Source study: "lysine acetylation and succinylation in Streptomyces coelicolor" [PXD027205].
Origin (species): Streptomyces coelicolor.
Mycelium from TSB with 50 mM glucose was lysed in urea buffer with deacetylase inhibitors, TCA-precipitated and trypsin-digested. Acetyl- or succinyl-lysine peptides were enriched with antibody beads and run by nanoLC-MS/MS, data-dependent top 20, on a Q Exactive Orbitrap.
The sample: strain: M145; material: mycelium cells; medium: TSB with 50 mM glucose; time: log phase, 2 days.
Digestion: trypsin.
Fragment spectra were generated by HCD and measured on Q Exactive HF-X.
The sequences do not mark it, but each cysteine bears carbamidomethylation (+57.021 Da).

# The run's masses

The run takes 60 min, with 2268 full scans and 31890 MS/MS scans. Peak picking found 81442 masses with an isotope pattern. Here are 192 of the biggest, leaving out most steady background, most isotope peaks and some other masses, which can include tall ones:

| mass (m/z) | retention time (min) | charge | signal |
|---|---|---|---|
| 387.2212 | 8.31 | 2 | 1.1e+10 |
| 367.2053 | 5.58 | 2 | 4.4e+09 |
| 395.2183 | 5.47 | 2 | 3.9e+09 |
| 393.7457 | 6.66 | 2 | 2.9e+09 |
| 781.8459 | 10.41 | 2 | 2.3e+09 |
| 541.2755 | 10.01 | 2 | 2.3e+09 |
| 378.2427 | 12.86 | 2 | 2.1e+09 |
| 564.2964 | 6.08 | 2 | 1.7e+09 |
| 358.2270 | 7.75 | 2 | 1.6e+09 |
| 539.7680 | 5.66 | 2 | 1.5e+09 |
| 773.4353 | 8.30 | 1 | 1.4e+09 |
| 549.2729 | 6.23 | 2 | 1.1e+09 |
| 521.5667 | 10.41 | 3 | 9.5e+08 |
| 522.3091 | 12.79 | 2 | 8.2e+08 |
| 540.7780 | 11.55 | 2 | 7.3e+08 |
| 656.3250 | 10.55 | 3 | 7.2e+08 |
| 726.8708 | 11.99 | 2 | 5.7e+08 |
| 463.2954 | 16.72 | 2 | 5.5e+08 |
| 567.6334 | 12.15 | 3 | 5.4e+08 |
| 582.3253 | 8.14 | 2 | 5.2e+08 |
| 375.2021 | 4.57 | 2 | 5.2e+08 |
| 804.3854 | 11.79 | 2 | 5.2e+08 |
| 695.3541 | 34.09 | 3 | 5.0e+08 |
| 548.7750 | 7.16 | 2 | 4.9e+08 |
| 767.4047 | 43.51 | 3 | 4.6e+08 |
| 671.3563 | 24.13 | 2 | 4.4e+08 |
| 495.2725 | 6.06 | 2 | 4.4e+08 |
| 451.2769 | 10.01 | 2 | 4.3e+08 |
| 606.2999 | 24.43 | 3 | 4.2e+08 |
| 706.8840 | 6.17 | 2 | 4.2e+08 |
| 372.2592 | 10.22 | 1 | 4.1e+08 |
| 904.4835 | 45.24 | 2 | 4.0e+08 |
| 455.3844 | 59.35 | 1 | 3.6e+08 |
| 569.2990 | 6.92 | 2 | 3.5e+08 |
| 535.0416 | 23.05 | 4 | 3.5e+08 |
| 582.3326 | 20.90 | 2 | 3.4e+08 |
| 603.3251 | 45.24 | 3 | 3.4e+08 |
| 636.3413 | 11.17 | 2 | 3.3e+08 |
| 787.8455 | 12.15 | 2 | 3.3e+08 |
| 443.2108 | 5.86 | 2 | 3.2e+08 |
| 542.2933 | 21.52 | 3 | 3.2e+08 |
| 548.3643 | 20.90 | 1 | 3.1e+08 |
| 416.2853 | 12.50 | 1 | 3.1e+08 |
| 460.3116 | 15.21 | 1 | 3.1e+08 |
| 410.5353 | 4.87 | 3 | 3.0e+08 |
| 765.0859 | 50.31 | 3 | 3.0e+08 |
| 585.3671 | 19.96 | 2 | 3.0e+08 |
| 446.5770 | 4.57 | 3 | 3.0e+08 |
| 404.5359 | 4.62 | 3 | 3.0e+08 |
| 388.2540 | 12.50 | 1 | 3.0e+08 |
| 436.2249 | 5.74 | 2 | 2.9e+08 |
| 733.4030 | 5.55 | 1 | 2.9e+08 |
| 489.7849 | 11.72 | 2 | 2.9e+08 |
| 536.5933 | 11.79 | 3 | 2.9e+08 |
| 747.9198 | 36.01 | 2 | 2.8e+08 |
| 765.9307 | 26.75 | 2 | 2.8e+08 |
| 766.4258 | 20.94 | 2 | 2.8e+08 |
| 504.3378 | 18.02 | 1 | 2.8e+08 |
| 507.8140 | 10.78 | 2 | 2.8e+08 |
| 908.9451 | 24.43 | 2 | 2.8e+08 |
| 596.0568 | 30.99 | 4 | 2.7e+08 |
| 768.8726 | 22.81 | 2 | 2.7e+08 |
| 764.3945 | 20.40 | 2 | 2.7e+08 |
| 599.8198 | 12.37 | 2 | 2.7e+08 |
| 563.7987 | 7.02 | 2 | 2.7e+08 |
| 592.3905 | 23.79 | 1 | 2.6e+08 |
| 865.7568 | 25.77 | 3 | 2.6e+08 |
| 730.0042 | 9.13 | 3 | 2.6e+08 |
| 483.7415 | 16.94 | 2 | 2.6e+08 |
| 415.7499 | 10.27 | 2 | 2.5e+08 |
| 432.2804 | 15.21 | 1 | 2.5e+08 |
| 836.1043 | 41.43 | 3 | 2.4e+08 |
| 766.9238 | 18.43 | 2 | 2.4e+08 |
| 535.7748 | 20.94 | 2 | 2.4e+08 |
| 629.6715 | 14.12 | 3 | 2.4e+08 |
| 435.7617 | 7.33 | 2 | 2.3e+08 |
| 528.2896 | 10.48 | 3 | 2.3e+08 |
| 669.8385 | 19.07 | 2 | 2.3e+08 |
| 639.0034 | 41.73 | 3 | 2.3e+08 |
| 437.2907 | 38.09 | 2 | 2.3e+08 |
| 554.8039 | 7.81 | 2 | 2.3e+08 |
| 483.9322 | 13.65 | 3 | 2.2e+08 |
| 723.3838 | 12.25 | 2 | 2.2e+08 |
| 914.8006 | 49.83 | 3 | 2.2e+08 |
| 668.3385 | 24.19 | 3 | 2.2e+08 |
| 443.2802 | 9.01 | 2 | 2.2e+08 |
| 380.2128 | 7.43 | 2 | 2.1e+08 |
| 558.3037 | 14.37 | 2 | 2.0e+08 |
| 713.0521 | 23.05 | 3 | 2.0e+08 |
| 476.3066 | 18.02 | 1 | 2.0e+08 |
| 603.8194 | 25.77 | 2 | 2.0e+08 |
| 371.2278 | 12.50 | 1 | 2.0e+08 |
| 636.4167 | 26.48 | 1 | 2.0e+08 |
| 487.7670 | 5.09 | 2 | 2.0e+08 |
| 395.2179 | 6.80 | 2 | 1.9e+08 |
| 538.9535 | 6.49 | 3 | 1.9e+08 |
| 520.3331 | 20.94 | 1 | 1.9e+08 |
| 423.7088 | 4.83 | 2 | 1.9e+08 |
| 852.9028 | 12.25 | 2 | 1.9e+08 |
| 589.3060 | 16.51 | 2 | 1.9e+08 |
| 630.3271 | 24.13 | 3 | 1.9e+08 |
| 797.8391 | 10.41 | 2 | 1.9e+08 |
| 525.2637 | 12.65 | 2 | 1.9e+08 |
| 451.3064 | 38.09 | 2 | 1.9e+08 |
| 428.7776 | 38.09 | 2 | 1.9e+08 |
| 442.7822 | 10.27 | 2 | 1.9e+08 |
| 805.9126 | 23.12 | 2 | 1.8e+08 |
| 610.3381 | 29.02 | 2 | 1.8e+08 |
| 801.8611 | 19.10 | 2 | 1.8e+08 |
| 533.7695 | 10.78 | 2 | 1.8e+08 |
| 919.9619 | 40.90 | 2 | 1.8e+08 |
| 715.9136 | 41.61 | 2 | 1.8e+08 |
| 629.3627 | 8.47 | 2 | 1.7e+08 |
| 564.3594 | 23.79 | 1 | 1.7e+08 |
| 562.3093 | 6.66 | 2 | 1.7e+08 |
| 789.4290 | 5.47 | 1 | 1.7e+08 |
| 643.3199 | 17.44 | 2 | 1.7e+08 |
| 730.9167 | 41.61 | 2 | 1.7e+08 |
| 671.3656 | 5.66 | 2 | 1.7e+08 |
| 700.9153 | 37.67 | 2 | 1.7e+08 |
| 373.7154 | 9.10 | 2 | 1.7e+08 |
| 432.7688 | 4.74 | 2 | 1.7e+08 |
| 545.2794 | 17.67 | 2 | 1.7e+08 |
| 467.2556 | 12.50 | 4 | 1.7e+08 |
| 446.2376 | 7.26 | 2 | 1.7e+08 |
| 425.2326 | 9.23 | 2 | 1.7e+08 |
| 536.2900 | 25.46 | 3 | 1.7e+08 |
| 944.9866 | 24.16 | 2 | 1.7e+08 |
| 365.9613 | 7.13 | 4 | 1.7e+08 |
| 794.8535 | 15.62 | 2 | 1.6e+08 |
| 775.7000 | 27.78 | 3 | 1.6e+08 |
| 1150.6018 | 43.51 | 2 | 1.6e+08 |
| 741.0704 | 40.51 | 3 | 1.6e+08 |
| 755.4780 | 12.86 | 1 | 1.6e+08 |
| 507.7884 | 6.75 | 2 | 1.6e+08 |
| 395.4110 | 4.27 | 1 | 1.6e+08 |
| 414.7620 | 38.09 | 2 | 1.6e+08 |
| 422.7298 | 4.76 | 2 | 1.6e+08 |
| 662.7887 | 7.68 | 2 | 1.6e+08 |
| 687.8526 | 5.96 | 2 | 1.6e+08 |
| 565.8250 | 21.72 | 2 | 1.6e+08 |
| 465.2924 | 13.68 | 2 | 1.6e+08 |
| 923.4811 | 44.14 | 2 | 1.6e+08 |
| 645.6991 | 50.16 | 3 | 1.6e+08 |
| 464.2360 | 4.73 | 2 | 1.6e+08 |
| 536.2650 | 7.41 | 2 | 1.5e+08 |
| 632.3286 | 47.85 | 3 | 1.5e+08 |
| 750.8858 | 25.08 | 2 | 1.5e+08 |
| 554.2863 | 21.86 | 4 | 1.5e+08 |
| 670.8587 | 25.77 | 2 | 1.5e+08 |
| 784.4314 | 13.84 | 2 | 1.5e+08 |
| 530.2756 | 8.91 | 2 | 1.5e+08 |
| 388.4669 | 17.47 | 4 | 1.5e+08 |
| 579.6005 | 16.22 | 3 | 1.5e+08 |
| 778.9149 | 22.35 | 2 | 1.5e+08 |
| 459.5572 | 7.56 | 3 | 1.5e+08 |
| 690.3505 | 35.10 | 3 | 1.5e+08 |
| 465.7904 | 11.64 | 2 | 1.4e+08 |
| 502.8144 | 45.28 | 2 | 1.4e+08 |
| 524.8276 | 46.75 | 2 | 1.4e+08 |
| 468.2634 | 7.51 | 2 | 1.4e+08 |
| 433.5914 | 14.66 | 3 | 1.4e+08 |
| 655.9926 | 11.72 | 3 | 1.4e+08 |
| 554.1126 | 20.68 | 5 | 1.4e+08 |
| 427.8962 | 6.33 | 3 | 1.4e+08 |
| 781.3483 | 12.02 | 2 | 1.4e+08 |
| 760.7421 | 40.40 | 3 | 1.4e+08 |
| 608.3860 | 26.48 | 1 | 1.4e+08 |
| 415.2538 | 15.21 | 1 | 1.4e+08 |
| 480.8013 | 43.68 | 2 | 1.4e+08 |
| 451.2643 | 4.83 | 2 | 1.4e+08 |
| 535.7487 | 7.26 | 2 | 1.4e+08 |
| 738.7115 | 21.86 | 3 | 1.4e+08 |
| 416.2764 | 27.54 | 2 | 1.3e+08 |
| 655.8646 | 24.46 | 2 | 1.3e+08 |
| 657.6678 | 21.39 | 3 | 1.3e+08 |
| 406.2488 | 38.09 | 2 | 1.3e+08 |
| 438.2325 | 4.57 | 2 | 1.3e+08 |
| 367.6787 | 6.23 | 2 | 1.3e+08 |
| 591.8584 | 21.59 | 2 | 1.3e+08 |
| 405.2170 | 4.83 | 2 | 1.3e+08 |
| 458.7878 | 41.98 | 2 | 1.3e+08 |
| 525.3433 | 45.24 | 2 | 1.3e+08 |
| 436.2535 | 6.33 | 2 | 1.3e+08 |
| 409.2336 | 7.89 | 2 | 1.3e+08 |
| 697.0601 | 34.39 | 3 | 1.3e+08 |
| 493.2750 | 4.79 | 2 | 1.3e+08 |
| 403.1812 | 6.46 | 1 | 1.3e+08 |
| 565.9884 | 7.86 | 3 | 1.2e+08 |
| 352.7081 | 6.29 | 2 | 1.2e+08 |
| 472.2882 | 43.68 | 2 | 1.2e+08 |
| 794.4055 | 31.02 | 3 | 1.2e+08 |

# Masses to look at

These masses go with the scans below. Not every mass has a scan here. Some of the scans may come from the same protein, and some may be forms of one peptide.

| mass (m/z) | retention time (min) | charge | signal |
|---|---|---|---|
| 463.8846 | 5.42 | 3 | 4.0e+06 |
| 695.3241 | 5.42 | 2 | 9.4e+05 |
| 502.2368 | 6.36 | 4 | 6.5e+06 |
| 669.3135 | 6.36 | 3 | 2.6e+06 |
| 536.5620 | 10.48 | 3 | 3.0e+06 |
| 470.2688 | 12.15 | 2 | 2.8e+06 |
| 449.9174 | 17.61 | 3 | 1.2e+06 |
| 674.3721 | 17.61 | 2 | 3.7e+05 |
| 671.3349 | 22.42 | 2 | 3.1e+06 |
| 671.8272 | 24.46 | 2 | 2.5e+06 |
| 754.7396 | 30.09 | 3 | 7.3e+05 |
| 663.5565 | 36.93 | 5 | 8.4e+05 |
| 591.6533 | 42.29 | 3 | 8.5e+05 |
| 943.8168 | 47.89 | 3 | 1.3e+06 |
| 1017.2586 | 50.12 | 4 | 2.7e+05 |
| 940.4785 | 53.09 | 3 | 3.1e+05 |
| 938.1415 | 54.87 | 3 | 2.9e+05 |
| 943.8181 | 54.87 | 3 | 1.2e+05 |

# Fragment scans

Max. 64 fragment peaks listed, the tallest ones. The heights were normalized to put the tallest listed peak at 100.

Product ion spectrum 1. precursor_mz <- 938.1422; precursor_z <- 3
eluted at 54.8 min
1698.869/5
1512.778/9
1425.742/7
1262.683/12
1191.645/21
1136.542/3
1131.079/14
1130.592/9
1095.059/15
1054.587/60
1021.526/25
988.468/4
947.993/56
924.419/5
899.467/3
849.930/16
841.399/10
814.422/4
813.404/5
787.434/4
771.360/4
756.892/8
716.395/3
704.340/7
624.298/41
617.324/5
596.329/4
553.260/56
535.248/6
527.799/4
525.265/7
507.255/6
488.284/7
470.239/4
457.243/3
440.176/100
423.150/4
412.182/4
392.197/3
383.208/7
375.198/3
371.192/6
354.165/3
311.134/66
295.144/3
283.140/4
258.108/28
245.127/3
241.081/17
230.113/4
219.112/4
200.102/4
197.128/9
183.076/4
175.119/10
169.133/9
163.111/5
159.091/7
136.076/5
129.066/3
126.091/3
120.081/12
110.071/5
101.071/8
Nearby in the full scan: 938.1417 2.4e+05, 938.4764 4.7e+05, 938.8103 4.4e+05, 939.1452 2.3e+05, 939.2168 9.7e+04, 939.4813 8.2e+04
Peptide candidates:
1. [Gln->pyro-Glu]-QAQELAFFPVWSYAHPK[Acetyl]AVELAER 0.99
Fragment annotation: [(175.12, "y(1)"), (375.20, "y(3)"), (488.28, "y(4)"), (617.32, "y(5)"), (716.40, "y(6)"), (787.43, "y(7)"), (1054.59, "y(9)"), (527.80, "y(9)²⁺"), (1191.65, "y(10)"), (596.33, "y(10)²⁺"), (1262.68, "y(11)"), (1425.74, "y(12)"), (1512.78, "y(13)"), (756.89, "y(13)²⁺"), (1698.87, "y(14)"), (849.93, "y(14)²⁺"), (899.47, "y(15)²⁺"), (947.99, "y(16)²⁺"), (1021.53, "y(17)²⁺"), (1095.06, "y(18)²⁺"), (183.08, "b(2)"), (311.13, "b(3)"), (440.18, "b(4)"), (553.26, "b(5)"), (624.30, "b(6)"), (771.36, "b(7)"), (423.15, "b(4)-NH3"), (535.25, "b(5)-H2O"), (283.14, "a(3)"), (412.18, "a(4)"), (525.27, "a(5)"), (169.13, "int. PV-CO"), (197.13, "int. PV"), (200.10, "int. AQ"), (219.11, "int. AF"), (230.11, "int. QE-CO"), (245.13, "int. FP"), (258.11, "int. QE"), (295.14, "int. FF"), (371.19, "int. QEL"), (383.21, "int. PVW"), (392.20, "int. FFP"), (470.24, "int. PVWS"), (704.34, "int. PVWSYA"), (101.07, "imm(Q)"), (110.07, "imm(H)"), (120.08, "imm(F)"), (126.09, "imm(K(ac)-NH3)"), (136.08, "imm(Y)"), (159.09, "imm(W)")]

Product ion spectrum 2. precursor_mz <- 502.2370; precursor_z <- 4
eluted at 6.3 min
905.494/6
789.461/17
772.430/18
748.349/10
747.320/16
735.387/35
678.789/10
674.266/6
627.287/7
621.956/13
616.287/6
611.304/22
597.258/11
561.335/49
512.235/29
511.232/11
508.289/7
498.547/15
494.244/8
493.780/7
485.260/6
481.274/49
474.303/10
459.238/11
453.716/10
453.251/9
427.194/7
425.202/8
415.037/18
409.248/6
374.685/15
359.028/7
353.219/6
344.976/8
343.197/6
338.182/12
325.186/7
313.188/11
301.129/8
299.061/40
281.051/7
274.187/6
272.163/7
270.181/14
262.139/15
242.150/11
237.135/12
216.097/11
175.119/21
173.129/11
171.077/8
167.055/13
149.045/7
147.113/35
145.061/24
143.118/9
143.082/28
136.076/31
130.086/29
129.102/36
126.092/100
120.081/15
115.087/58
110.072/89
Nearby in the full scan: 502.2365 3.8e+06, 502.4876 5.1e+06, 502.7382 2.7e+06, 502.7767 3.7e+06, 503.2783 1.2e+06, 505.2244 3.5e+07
Peptide candidates:
1. AAK[Acetyl]TVHYGDDGTHVSYDK 0.99
Fragment annotation: [(147.11, "y(1)"), (262.14, "y(2)"), (425.20, "y(3)"), (512.24, "y(4)"), (611.30, "y(5)"), (374.69, "y(6)²⁺"), (453.72, "y(8)²⁺"), (511.23, "y(9)²⁺"), (597.26, "y(11)²⁺"), (678.79, "y(12)²⁺"), (747.32, "y(13)²⁺"), (498.55, "y(13)³⁺"), (621.96, "y(16)³⁺"), (143.08, "b(2)"), (313.19, "b(3)"), (129.10, "y(1)-H2O"), (130.09, "y(1)-NH3"), (115.09, "a(2)"), (237.14, "int. VH"), (242.15, "int. AK[Acetyl]"), (272.16, "int. K[Acetyl]T"), (301.13, "int. HY"), (325.19, "int. AK[Acetyl]T-H2O"), (338.18, "int. TVH"), (343.20, "int. AK[Acetyl]T"), (508.29, "int. K[Acetyl]TVH"), (110.07, "imm(H)"), (126.09, "imm(K(ac)-NH3)"), (136.08, "imm(Y)"), (143.12, "imm(K(ac))")]

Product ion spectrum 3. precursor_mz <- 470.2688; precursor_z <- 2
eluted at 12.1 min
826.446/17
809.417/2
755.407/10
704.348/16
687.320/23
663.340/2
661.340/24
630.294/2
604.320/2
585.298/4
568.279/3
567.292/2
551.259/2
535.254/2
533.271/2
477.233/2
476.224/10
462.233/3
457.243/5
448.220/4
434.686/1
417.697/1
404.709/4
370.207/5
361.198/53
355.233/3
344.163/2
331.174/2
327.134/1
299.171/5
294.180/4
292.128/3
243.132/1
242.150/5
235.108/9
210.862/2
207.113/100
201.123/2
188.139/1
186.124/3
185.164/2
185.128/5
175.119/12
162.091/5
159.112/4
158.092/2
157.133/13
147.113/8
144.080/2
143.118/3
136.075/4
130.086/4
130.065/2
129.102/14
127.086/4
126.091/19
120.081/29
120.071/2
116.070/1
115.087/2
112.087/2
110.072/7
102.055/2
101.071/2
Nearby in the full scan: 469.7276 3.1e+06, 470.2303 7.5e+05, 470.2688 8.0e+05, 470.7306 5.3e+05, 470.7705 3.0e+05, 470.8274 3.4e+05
Peptide candidates:
1. LAK[Acetyl]QYFK 0.99
Fragment annotation: [(147.11, "y(1)"), (294.18, "y(2)"), (457.24, "y(3)"), (585.30, "y(4)"), (755.41, "y(5)"), (826.45, "y(6)"), (185.13, "b(2)"), (355.23, "b(3)"), (242.15, "b(4)²⁺"), (129.10, "y(1)-H2O"), (130.09, "y(1)-NH3"), (567.29, "y(4)-H2O"), (568.28, "y(4)-NH3"), (809.42, "y(6)-NH3"), (157.13, "a(2)"), (370.21, "int. AK[Acetyl]Q"), (462.23, "int. K[Acetyl]QY"), (533.27, "int. AK[Acetyl]QY"), (101.07, "imm(Q)"), (120.08, "imm(F)"), (126.09, "imm(K(ac)-NH3)"), (136.08, "imm(Y)"), (143.12, "imm(K(ac))")]

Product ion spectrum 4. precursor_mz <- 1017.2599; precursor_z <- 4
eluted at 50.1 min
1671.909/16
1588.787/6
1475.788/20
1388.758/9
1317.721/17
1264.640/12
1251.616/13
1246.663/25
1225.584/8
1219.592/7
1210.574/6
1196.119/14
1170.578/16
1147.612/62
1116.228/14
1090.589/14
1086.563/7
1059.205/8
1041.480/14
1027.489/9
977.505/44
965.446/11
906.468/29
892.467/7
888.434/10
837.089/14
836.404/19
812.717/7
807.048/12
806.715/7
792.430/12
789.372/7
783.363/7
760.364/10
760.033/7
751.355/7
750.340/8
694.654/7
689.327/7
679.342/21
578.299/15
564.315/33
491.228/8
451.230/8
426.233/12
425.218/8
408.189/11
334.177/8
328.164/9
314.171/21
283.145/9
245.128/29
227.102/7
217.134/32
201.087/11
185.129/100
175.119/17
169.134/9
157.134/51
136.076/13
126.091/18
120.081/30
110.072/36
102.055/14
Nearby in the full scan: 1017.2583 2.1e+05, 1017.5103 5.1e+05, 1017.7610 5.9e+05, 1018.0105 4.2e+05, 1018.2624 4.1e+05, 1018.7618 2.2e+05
Peptide candidates:
1. LAEPFYK[Acetyl]GDNTFLHGYTFGGHPVSAAVGIANLDLFER 0.99
Fragment annotation: [(175.12, "y(1)"), (451.23, "y(3)"), (564.32, "y(4)"), (679.34, "y(5)"), (792.43, "y(6)"), (906.47, "y(7)"), (977.51, "y(8)"), (1090.59, "y(9)"), (1147.61, "y(10)"), (1317.72, "y(12)"), (1388.76, "y(13)"), (1475.79, "y(14)"), (1671.91, "y(16)"), (1196.12, "y(23)²⁺"), (1264.64, "y(24)²⁺"), (1251.62, "y(34)³⁺"), (185.13, "b(2)"), (314.17, "b(3)"), (157.13, "a(2)"), (201.09, "int. AE"), (217.13, "int. PF-CO"), (227.10, "int. EP"), (245.13, "int. PF"), (334.18, "int. YK[Acetyl]"), (426.23, "int. PVSAA"), (578.30, "int. PFYK[Acetyl]"), (102.06, "imm(E)"), (110.07, "imm(H)"), (120.08, "imm(F)"), (126.09, "imm(K(ac)-NH3)"), (136.08, "imm(Y)")]

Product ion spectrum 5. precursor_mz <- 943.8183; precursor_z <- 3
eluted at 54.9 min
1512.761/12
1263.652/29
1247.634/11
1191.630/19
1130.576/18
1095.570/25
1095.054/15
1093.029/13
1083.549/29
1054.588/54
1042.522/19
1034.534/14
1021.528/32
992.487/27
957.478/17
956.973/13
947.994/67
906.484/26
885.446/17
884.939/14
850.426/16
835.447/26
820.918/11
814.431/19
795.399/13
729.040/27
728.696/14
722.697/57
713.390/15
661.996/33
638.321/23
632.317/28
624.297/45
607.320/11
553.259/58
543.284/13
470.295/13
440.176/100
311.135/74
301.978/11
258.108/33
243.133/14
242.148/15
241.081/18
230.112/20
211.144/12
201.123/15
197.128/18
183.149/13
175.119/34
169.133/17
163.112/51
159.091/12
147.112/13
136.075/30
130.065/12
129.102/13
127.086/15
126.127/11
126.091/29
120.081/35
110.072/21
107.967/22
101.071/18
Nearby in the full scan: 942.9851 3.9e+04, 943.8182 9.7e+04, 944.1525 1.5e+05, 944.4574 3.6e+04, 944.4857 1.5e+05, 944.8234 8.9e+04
Against scan 1, this peptide measures about 17.03 Da heavier. Shared peaks include scan 1's y(1), y(9), y(10), y(13), y(16)²⁺, y(17)²⁺ and y(18)²⁺.
Peptide candidates:
1. QAQELAFFPVWSYAHPK[Acetyl]AVELAER 0.90
Fragment annotation: [(175.12, "y(1)"), (1054.59, "y(9)"), (1191.63, "y(10)"), (713.39, "y(12)²⁺"), (1512.76, "y(13)"), (947.99, "y(16)²⁺"), (1021.53, "y(17)²⁺"), (1095.05, "y(18)²⁺"), (1130.58, "y(19)²⁺"), (1263.65, "b(22)²⁺"), (311.14, "b(3)-NH3"), (440.18, "b(4)-NH3"), (553.26, "b(5)-NH3"), (624.30, "b(6)-NH3"), (101.07, "a(1)"), (169.13, "int. PV-CO"), (197.13, "int. PV"), (230.11, "int. QE-CO"), (242.15, "int. K[Acetyl]A"), (243.13, "int. EL"), (258.11, "int. QE"), (110.07, "imm(H)"), (120.08, "imm(F)"), (126.09, "imm(K(ac)-NH3)"), (136.08, "imm(Y)"), (159.09, "imm(W)")]

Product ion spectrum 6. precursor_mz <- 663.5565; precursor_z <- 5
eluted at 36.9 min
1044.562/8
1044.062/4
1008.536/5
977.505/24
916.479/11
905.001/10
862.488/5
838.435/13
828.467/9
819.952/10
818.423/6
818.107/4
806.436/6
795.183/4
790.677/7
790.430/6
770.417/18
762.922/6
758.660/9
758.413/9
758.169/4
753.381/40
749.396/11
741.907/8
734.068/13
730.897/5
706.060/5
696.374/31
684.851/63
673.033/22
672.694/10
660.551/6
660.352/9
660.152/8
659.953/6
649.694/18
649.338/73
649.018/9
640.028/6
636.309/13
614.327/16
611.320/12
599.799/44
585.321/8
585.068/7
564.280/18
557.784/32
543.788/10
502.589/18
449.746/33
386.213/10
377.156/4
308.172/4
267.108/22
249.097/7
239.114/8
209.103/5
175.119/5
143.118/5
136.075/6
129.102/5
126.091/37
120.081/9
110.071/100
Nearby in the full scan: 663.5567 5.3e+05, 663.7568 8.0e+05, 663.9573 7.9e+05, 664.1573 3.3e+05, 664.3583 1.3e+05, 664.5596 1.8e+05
Peptide candidates:
1. HEQAGLLLDHLAALGVK[Acetyl]HAVAGGDLNERPGGR 0.99
Fragment annotation: [(175.12, "y(1)"), (386.21, "y(4)"), (449.75, "y(8)²⁺"), (564.28, "y(11)²⁺"), (599.80, "y(12)²⁺"), (649.34, "y(13)²⁺"), (684.85, "y(14)²⁺"), (753.38, "y(15)²⁺"), (502.59, "y(15)³⁺"), (838.44, "y(16)²⁺"), (916.48, "y(18)²⁺"), (611.32, "y(18)³⁺"), (649.02, "y(19)³⁺"), (1008.54, "y(20)²⁺"), (672.69, "y(20)³⁺"), (1044.06, "y(21)²⁺"), (696.37, "y(21)³⁺"), (734.07, "y(22)³⁺"), (267.11, "b(2)"), (636.31, "b(6)"), (749.40, "b(7)"), (977.51, "b(9)"), (557.78, "b(10)²⁺"), (614.33, "b(11)²⁺"), (741.91, "b(14)²⁺"), (770.42, "b(15)²⁺"), (819.95, "b(16)²⁺"), (905.00, "b(17)²⁺"), (673.03, "b(19)³⁺"), (706.06, "b(20)³⁺"), (249.10, "b(2)-H2O"), (377.16, "b(3)-H2O"), (239.11, "a(2)"), (659.95, "prec-H2O⁵⁺"), (660.15, "prec-NH3⁵⁺"), (209.10, "int. HA"), (308.17, "int. K[Acetyl]H"), (110.07, "imm(H)"), (126.09, "imm(K(ac)-NH3)"), (143.12, "imm(K(ac))"), (660.35, "prec-NH3⁵⁺+i"), (660.55, "prec-NH3⁵⁺+2i"), (1044.56, "y(21)²⁺+i")]

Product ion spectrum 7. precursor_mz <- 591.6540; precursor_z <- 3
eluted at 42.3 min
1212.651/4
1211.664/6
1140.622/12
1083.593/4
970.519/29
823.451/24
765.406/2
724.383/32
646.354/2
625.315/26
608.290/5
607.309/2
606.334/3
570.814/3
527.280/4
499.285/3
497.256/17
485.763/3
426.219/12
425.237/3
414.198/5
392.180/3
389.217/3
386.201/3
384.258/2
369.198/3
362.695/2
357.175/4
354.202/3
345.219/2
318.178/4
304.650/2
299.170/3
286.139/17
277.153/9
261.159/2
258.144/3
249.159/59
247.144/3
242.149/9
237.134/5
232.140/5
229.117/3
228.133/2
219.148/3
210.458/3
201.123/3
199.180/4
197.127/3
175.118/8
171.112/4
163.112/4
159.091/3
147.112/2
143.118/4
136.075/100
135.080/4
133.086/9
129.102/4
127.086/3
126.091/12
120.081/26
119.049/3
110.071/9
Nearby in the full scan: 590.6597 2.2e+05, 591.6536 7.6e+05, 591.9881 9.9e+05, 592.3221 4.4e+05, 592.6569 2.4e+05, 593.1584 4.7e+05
Peptide candidates:
1. YLDGLAGLFVVQAGHGR 0.99
Fragment annotation: [(175.12, "y(1)"), (232.14, "y(2)"), (369.20, "y(3)"), (426.22, "y(4)"), (497.26, "y(5)"), (625.32, "y(6)"), (724.38, "y(7)"), (362.70, "y(7)²⁺"), (823.45, "y(8)"), (970.52, "y(9)"), (485.76, "y(9)²⁺"), (1083.59, "y(10)"), (1140.62, "y(11)"), (570.81, "y(11)²⁺"), (1211.66, "y(12)"), (606.33, "y(12)²⁺"), (277.15, "b(2)"), (392.18, "b(3)"), (608.29, "y(6)-NH3"), (304.65, "y(6)-NH3²⁺"), (249.16, "a(2)"), (143.12, "int. GL-CO"), (171.11, "int. GL"), (201.12, "int. LD-CO"), (219.15, "int. FV-CO"), (228.13, "int. VQ"), (229.12, "int. LD"), (242.15, "int. GLA"), (247.14, "int. FV"), (261.16, "int. LF"), (286.14, "int. LDG"), (299.17, "int. VQA"), (318.18, "int. GLF"), (357.18, "int. DGLA"), (389.22, "int. AGLF"), (110.07, "imm(H)"), (120.08, "imm(F)"), (136.08, "imm(Y)")]

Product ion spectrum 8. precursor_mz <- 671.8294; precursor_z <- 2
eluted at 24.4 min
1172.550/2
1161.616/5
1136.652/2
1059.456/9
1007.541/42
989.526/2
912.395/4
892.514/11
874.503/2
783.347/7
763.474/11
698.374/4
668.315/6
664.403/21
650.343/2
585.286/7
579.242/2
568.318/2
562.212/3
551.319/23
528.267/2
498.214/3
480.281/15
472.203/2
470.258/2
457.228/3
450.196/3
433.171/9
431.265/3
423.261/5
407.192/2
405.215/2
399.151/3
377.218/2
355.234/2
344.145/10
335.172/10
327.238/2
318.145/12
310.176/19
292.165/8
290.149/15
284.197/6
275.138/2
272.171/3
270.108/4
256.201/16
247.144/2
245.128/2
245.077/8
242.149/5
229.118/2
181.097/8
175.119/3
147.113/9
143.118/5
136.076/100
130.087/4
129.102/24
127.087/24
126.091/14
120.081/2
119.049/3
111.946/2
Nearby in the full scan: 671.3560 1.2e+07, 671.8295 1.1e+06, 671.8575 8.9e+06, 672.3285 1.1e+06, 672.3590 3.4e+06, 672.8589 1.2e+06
Peptide candidates: no reliable match

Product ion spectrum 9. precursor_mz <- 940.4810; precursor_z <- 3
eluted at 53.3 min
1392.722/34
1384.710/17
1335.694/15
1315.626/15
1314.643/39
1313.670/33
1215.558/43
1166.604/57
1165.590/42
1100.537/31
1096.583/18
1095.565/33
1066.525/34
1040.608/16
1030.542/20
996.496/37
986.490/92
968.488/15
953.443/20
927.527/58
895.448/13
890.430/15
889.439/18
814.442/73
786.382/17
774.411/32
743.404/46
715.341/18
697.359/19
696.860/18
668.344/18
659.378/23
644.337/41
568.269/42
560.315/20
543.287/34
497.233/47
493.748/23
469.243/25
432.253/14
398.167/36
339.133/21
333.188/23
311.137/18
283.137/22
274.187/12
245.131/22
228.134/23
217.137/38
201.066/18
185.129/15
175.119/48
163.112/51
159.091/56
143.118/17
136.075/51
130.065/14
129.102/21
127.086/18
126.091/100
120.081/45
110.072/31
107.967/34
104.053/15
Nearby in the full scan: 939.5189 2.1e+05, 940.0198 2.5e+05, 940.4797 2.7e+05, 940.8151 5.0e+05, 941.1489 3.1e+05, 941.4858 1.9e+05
Peptide candidates:
1. MLEEALEHLVK[Acetyl]GIVDNPDDVQVASR 0.99
Fragment annotation: [(175.12, "y(1)"), (333.19, "y(3)"), (432.25, "y(4)"), (560.32, "y(5)"), (659.38, "y(6)"), (774.41, "y(7)"), (889.44, "y(8)"), (986.49, "y(9)"), (493.75, "y(9)²⁺"), (1100.54, "y(10)"), (1215.56, "y(11)"), (1314.64, "y(12)"), (245.13, "b(2)"), (953.44, "b(8)"), (1066.53, "b(9)"), (1165.59, "b(10)"), (1335.69, "b(11)"), (668.34, "b(11)²⁺"), (1392.72, "b(12)"), (696.86, "b(12)²⁺"), (543.29, "y(5)-NH3"), (968.49, "y(9)-H2O"), (217.14, "a(2)"), (104.05, "imm(M)"), (110.07, "imm(H)"), (126.09, "imm(K(ac)-NH3)"), (143.12, "imm(K(ac))"), (697.36, "b(12)²⁺+i"), (1166.60, "b(10)+i")]

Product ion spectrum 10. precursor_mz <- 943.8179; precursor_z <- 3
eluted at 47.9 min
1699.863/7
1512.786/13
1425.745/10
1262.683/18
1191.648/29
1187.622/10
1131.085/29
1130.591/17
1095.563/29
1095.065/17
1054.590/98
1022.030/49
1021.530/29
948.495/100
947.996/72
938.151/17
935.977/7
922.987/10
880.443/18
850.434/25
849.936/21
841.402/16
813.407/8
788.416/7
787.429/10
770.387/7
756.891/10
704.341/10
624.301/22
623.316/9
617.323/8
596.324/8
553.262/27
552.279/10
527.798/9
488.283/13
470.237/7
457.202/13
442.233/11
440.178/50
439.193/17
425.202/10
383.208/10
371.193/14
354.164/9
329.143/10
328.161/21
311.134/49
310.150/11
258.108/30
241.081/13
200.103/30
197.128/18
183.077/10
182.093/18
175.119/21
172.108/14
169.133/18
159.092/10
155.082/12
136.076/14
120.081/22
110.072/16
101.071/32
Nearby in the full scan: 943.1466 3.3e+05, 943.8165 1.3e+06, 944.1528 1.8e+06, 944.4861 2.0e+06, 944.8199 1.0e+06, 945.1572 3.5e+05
The same precursor as scan 5, but 7 min earlier. Recurring here: that scan's y(1), y(9), y(10), y(13), y(16)²⁺, y(17)²⁺, y(18)²⁺ and y(19)²⁺.
Peptide candidates:
1. QAQELAFFPVWSYAHPK[Acetyl]AVELAER 0.99
Fragment annotation: [(175.12, "y(1)"), (488.28, "y(4)"), (617.32, "y(5)"), (787.43, "y(7)"), (1054.59, "y(9)"), (527.80, "y(9)²⁺"), (1191.65, "y(10)"), (596.32, "y(10)²⁺"), (1262.68, "y(11)"), (1425.75, "y(12)"), (1512.79, "y(13)"), (756.89, "y(13)²⁺"), (849.94, "y(14)²⁺"), (948.00, "y(16)²⁺"), (1021.53, "y(17)²⁺"), (1095.07, "y(18)²⁺"), (1130.59, "y(19)²⁺"), (200.10, "b(2)"), (328.16, "b(3)"), (457.20, "b(4)"), (182.09, "b(2)-H2O"), (183.08, "b(2)-NH3"), (310.15, "b(3)-H2O"), (311.13, "b(3)-NH3"), (439.19, "b(4)-H2O"), (440.18, "b(4)-NH3"), (552.28, "b(5)-H2O"), (553.26, "b(5)-NH3"), (623.32, "b(6)-H2O"), (624.30, "b(6)-NH3"), (770.39, "b(7)-H2O"), (101.07, "a(1)"), (172.11, "a(2)"), (938.15, "prec-NH3³⁺"), (169.13, "int. PV-CO"), (197.13, "int. PV"), (258.11, "int. QE"), (371.19, "int. QEL"), (383.21, "int. PVW"), (442.23, "int. AQEL"), (470.24, "int. PVWS"), (704.34, "int. PVWSYA"), (110.07, "imm(H)"), (120.08, "imm(F)"), (136.08, "imm(Y)"), (159.09, "imm(W)"), (850.43, "y(14)²⁺+i"), (948.50, "y(16)²⁺+i"), (1022.03, "y(17)²⁺+i"), (1095.56, "y(18)²⁺+i"), (1131.09, "y(19)²⁺+i")]

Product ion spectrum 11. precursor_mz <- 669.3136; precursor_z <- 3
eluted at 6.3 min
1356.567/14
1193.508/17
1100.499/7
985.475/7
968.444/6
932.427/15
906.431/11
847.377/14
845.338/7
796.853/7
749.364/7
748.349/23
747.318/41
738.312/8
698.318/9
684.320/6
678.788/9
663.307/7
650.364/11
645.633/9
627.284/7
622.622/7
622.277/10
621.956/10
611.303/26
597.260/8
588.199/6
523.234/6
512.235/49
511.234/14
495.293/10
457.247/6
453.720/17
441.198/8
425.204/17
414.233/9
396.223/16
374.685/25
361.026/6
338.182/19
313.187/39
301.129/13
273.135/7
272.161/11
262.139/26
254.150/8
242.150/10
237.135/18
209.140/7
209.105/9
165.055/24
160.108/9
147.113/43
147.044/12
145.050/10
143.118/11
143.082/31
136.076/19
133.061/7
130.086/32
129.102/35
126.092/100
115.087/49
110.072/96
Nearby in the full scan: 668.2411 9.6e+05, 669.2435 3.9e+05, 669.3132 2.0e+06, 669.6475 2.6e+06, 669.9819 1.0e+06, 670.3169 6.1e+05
The same neutral mass as scan 2, at another charge and at about the same time. The peaks in common include that scan's y(5), y(6)²⁺, y(8)²⁺, y(9)²⁺, y(11)²⁺, y(12)²⁺, y(13)²⁺ and y(16)³⁺.
Peptide candidates:
1. AAK[Acetyl]TVHYGDDGTHVSYDK 0.99
Fragment annotation: [(147.11, "y(1)"), (262.14, "y(2)"), (425.20, "y(3)"), (512.24, "y(4)"), (611.30, "y(5)"), (374.69, "y(6)²⁺"), (906.43, "y(8)"), (453.72, "y(8)²⁺"), (511.23, "y(9)²⁺"), (1193.51, "y(11)"), (597.26, "y(11)²⁺"), (1356.57, "y(12)"), (678.79, "y(12)²⁺"), (747.32, "y(13)²⁺"), (796.85, "y(14)²⁺"), (847.38, "y(15)²⁺"), (932.43, "y(16)²⁺"), (621.96, "y(16)³⁺"), (645.63, "y(17)³⁺"), (143.08, "b(2)"), (313.19, "b(3)"), (414.23, "b(4)"), (650.36, "b(6)"), (985.48, "b(9)"), (1100.50, "b(10)"), (698.32, "b(13)²⁺"), (129.10, "y(1)-H2O"), (130.09, "y(1)-NH3"), (738.31, "y(13)-H2O²⁺"), (396.22, "b(4)-H2O"), (495.29, "b(5)-H2O"), (968.44, "b(9)-NH3"), (115.09, "a(2)"), (663.31, "prec-H2O³⁺"), (209.14, "int. VH-CO"), (237.14, "int. VH"), (242.15, "int. AK[Acetyl]"), (254.15, "int. K[Acetyl]T-H2O"), (272.16, "int. K[Acetyl]T"), (273.14, "int. HY-CO"), (301.13, "int. HY"), (338.18, "int. TVH"), (110.07, "imm(H)"), (126.09, "imm(K(ac)-NH3)"), (136.08, "imm(Y)"), (143.12, "imm(K(ac))")]

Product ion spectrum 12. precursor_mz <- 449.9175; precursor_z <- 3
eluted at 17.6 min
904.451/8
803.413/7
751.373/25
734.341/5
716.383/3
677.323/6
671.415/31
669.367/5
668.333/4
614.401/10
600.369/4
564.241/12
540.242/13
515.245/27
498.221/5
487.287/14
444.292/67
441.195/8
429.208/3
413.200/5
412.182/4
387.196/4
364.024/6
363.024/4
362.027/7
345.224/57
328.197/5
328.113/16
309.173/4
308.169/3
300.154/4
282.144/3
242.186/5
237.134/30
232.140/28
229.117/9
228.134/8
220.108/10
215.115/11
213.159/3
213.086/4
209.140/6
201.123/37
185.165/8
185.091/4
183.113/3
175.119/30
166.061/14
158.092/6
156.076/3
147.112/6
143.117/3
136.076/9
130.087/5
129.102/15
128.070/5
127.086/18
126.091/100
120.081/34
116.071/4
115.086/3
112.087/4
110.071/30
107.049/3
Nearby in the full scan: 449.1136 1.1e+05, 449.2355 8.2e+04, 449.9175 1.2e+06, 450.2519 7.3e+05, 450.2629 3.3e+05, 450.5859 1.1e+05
Peptide candidates:
1. VHPDDLGK[Acetyl]VIGR 0.99
Fragment annotation: [(175.12, "y(1)"), (232.14, "y(2)"), (345.22, "y(3)"), (444.29, "y(4)"), (614.40, "y(5)"), (671.42, "y(6)"), (237.13, "b(2)"), (564.24, "b(5)"), (677.32, "b(6)"), (734.34, "b(7)"), (904.45, "b(8)"), (158.09, "y(1)-NH3"), (215.12, "y(2)-NH3"), (328.20, "y(3)-NH3"), (209.14, "a(2)"), (185.09, "int. PD-CO"), (185.17, "int. VI-CO"), (201.12, "int. DL-CO"), (213.09, "int. PD"), (213.16, "int. VI"), (228.13, "int. GK[Acetyl]"), (229.12, "int. DL"), (328.11, "int. PDD"), (441.20, "int. PDDL"), (498.22, "int. PDDLG"), (110.07, "imm(H)"), (112.09, "imm(R-NH3)"), (126.09, "imm(K(ac)-NH3)"), (143.12, "imm(K(ac))")]

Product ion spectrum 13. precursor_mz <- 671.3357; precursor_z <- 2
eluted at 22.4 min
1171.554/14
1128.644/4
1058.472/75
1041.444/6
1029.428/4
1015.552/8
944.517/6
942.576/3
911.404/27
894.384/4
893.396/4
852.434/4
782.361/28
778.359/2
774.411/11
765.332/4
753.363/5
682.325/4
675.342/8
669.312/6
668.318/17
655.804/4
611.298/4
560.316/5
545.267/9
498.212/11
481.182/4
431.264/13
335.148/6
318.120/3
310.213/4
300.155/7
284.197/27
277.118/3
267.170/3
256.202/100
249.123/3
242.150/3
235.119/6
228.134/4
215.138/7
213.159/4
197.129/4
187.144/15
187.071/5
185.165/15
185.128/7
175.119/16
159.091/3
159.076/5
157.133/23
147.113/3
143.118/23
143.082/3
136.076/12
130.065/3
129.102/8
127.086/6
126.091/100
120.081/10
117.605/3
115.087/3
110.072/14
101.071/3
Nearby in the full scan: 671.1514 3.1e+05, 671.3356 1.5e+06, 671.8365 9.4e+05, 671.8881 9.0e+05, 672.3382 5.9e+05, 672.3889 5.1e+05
Peptide candidates:
1. K[Acetyl]LFENGLYCR 0.99
Fragment annotation: [(175.12, "y(1)"), (335.15, "y(2)"), (498.21, "y(3)"), (611.30, "y(4)"), (668.32, "y(5)"), (782.36, "y(6)"), (911.40, "y(7)"), (1058.47, "y(8)"), (1171.55, "y(9)"), (284.20, "b(2)"), (431.26, "b(3)"), (318.12, "y(2)-NH3"), (481.18, "y(3)-NH3"), (765.33, "y(6)-NH3"), (893.40, "y(7)-H2O"), (894.38, "y(7)-NH3"), (1041.44, "y(8)-NH3"), (267.17, "b(2)-NH3"), (143.12, "a(1)"), (256.20, "a(2)"), (249.12, "int. FE-CO"), (277.12, "int. FE"), (120.08, "imm(F)"), (126.09, "imm(K(ac)-NH3)"), (136.08, "imm(Y)")]

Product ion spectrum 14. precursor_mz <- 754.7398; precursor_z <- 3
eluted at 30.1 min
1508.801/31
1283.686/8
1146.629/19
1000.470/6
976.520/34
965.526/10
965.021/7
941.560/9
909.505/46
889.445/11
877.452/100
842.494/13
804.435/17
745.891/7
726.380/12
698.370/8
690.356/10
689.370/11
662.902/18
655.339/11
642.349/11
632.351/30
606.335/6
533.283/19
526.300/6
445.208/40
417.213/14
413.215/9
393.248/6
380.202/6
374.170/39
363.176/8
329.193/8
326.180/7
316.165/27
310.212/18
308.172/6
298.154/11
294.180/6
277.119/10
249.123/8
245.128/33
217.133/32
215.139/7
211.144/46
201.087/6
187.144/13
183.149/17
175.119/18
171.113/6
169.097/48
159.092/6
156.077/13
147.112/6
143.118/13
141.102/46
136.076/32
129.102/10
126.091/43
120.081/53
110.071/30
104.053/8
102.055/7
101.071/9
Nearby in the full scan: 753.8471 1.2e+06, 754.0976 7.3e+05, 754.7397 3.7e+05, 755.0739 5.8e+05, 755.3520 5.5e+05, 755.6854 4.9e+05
Peptide candidates:
1. APFEPLVPGAHK[Acetyl]VPNTNIYR 0.99
Fragment annotation: [(175.12, "y(1)"), (877.45, "y(7)"), (976.52, "y(8)"), (1146.63, "y(9)"), (1283.69, "y(10)"), (642.35, "y(10)²⁺"), (1508.80, "y(13)"), (804.44, "y(14)²⁺"), (909.51, "y(16)²⁺"), (169.10, "b(2)"), (316.17, "b(3)"), (445.21, "b(4)"), (655.34, "b(6)"), (745.89, "y(13)-H2O²⁺"), (965.02, "y(17)-H2O²⁺"), (298.15, "b(3)-H2O"), (141.10, "a(2)"), (417.21, "a(4)"), (183.15, "int. PL-CO"), (211.14, "int. PL"), (217.13, "int. PF-CO"), (245.13, "int. PF"), (249.12, "int. FE-CO"), (277.12, "int. FE"), (308.17, "int. HK[Acetyl]"), (310.21, "int. PLV"), (363.18, "int. PGAH"), (374.17, "int. PFE"), (533.28, "int. PGAHK[Acetyl]"), (632.35, "int. PGAHK[Acetyl]V"), (102.06, "imm(E)"), (110.07, "imm(H)"), (120.08, "imm(F)"), (126.09, "imm(K(ac)-NH3)"), (136.08, "imm(Y)"), (143.12, "imm(K(ac))"), (965.53, "y(17)-H2O²⁺+i")]

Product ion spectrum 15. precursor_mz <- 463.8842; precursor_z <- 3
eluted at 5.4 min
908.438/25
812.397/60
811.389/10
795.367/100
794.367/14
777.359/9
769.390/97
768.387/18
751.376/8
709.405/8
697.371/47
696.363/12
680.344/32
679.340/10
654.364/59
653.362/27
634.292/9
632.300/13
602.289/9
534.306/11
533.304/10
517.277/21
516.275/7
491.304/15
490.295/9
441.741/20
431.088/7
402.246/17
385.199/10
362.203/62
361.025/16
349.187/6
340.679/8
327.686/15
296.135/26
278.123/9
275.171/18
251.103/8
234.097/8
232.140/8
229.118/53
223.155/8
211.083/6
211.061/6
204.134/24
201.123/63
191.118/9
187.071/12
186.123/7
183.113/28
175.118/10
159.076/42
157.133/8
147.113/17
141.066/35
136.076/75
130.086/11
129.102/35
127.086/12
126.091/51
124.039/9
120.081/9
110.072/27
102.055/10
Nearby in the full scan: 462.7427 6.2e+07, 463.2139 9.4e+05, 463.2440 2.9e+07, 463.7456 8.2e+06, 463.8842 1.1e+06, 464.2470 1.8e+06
Peptide candidates:
1. GEGTHIYDDK[Acetyl]GR 0.99
Fragment annotation: [(175.12, "y(1)"), (232.14, "y(2)"), (402.25, "y(3)"), (517.28, "y(4)"), (632.30, "y(5)"), (795.37, "y(6)"), (908.44, "y(7)"), (602.29, "y(10)²⁺"), (187.07, "b(2)"), (777.36, "y(6)-H2O"), (159.08, "a(2)"), (278.12, "int. GTH-H2O"), (296.14, "int. GTH"), (102.06, "imm(E)"), (110.07, "imm(H)"), (126.09, "imm(K(ac)-NH3)"), (136.08, "imm(Y)")]

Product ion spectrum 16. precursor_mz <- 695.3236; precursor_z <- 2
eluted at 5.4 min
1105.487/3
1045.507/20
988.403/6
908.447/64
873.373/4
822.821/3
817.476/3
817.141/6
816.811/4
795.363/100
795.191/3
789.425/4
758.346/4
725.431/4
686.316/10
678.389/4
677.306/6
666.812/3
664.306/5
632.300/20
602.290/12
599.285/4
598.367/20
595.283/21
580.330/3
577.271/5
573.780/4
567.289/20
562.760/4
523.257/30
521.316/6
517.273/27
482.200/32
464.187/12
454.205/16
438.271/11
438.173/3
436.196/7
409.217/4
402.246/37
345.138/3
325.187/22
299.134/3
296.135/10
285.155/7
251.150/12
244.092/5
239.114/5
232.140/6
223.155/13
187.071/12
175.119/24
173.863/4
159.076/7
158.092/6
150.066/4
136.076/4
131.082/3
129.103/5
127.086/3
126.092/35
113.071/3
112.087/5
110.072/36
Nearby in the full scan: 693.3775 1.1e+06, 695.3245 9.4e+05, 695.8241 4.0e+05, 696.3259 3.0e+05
The same neutral mass as scan 15, in a different charge state and at about the same time. Recurring here: scan 15's y(1), y(2), y(3), y(4), y(5), y(6), y(7) and y(10)²⁺.
Peptide candidates:
1. GEGTHIYDDK[Acetyl]GR 0.99
Fragment annotation: [(175.12, "y(1)"), (232.14, "y(2)"), (402.25, "y(3)"), (517.27, "y(4)"), (632.30, "y(5)"), (795.36, "y(6)"), (908.45, "y(7)"), (1045.51, "y(8)"), (523.26, "y(8)²⁺"), (573.78, "y(9)²⁺"), (602.29, "y(10)²⁺"), (666.81, "y(11)²⁺"), (187.07, "b(2)"), (244.09, "b(3)"), (345.14, "b(4)"), (482.20, "b(5)"), (595.28, "b(6)"), (758.35, "b(7)"), (873.37, "b(8)"), (988.40, "b(9)"), (158.09, "y(1)-NH3"), (464.19, "b(5)-H2O"), (577.27, "b(6)-H2O"), (159.08, "a(2)"), (454.21, "a(5)"), (567.29, "a(6)"), (686.32, "prec-H2O²⁺"), (223.16, "int. HI-CO"), (239.11, "int. TH"), (251.15, "int. HI"), (296.14, "int. GTH"), (409.22, "int. GTHI"), (110.07, "imm(H)"), (112.09, "imm(R-NH3)"), (126.09, "imm(K(ac)-NH3)"), (136.08, "imm(Y)")]

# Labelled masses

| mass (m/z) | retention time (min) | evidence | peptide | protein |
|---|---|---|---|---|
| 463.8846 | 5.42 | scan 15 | GEGTHIYDDK[Acetyl]GR | Aminotransferase (O86744) |
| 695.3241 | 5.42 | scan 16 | GEGTHIYDDK[Acetyl]GR | Aminotransferase (O86744) |
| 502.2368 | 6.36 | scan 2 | AAK[Acetyl]TVHYGDDGTHVSYDK | DnaG gene and flanking genes (Q9S1N5) |
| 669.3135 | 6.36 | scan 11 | AAK[Acetyl]TVHYGDDGTHVSYDK | DnaG gene and flanking genes (Q9S1N5) |
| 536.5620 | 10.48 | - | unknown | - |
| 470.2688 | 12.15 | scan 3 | LAK[Acetyl]QYFK | Aminotransferase (O86744) |
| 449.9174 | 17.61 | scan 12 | VHPDDLGK[Acetyl]VIGR | khpA |
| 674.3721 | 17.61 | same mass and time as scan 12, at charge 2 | VHPDDLGK[Acetyl]VIGR | khpA |
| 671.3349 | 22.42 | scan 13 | K[Acetyl]LFENGLYCR | Aminotransferase (O86744) |
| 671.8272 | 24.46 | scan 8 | unknown | - |
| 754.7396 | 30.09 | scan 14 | APFEPLVPGAHK[Acetyl]VPNTNIYR | Aminotransferase (O86744) |
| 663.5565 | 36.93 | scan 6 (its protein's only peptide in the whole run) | HEQAGLLLDHLAALGVK[Acetyl]HAVAGGDLNERPGGR | Endonuclease/exonuclease/phosphatase domain-containing protein (Q9S2L9) (rests on one peptide) |
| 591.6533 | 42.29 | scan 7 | YLDGLAGLFVVQAGHGR | Aminotransferase (O86744) |
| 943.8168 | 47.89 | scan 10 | QAQELAFFPVWSYAHPK[Acetyl]AVELAER | Aminotransferase (O86744) |
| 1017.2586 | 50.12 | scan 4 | LAEPFYK[Acetyl]GDNTFLHGYTFGGHPVSAAVGIANLDLFER | Aminotransferase (O86744) |
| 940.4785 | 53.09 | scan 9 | MLEEALEHLVK[Acetyl]GIVDNPDDVQVASR | khpA |
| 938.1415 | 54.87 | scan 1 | [Gln->pyro-Glu]-QAQELAFFPVWSYAHPK[Acetyl]AVELAER | Aminotransferase (O86744) |
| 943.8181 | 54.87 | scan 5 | QAQELAFFPVWSYAHPK[Acetyl]AVELAER | Aminotransferase (O86744) |

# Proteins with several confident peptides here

- Scans 1, 3, 4, 5, 7, 10, 13, 14, 15 and 16: 7 peptides of Aminotransferase (SCO5655, O86744). These scans cover residues 38-49, 51-67, 77-100, 128-134, 169-188, 305-341 and 408-417 of its 457 residues.
- Scans 9 and 12: 2 peptides of RNA-binding protein KhpA (khpA, P0A4Q4). These scans cover residues 1-25 and 37-48 of its 79 residues.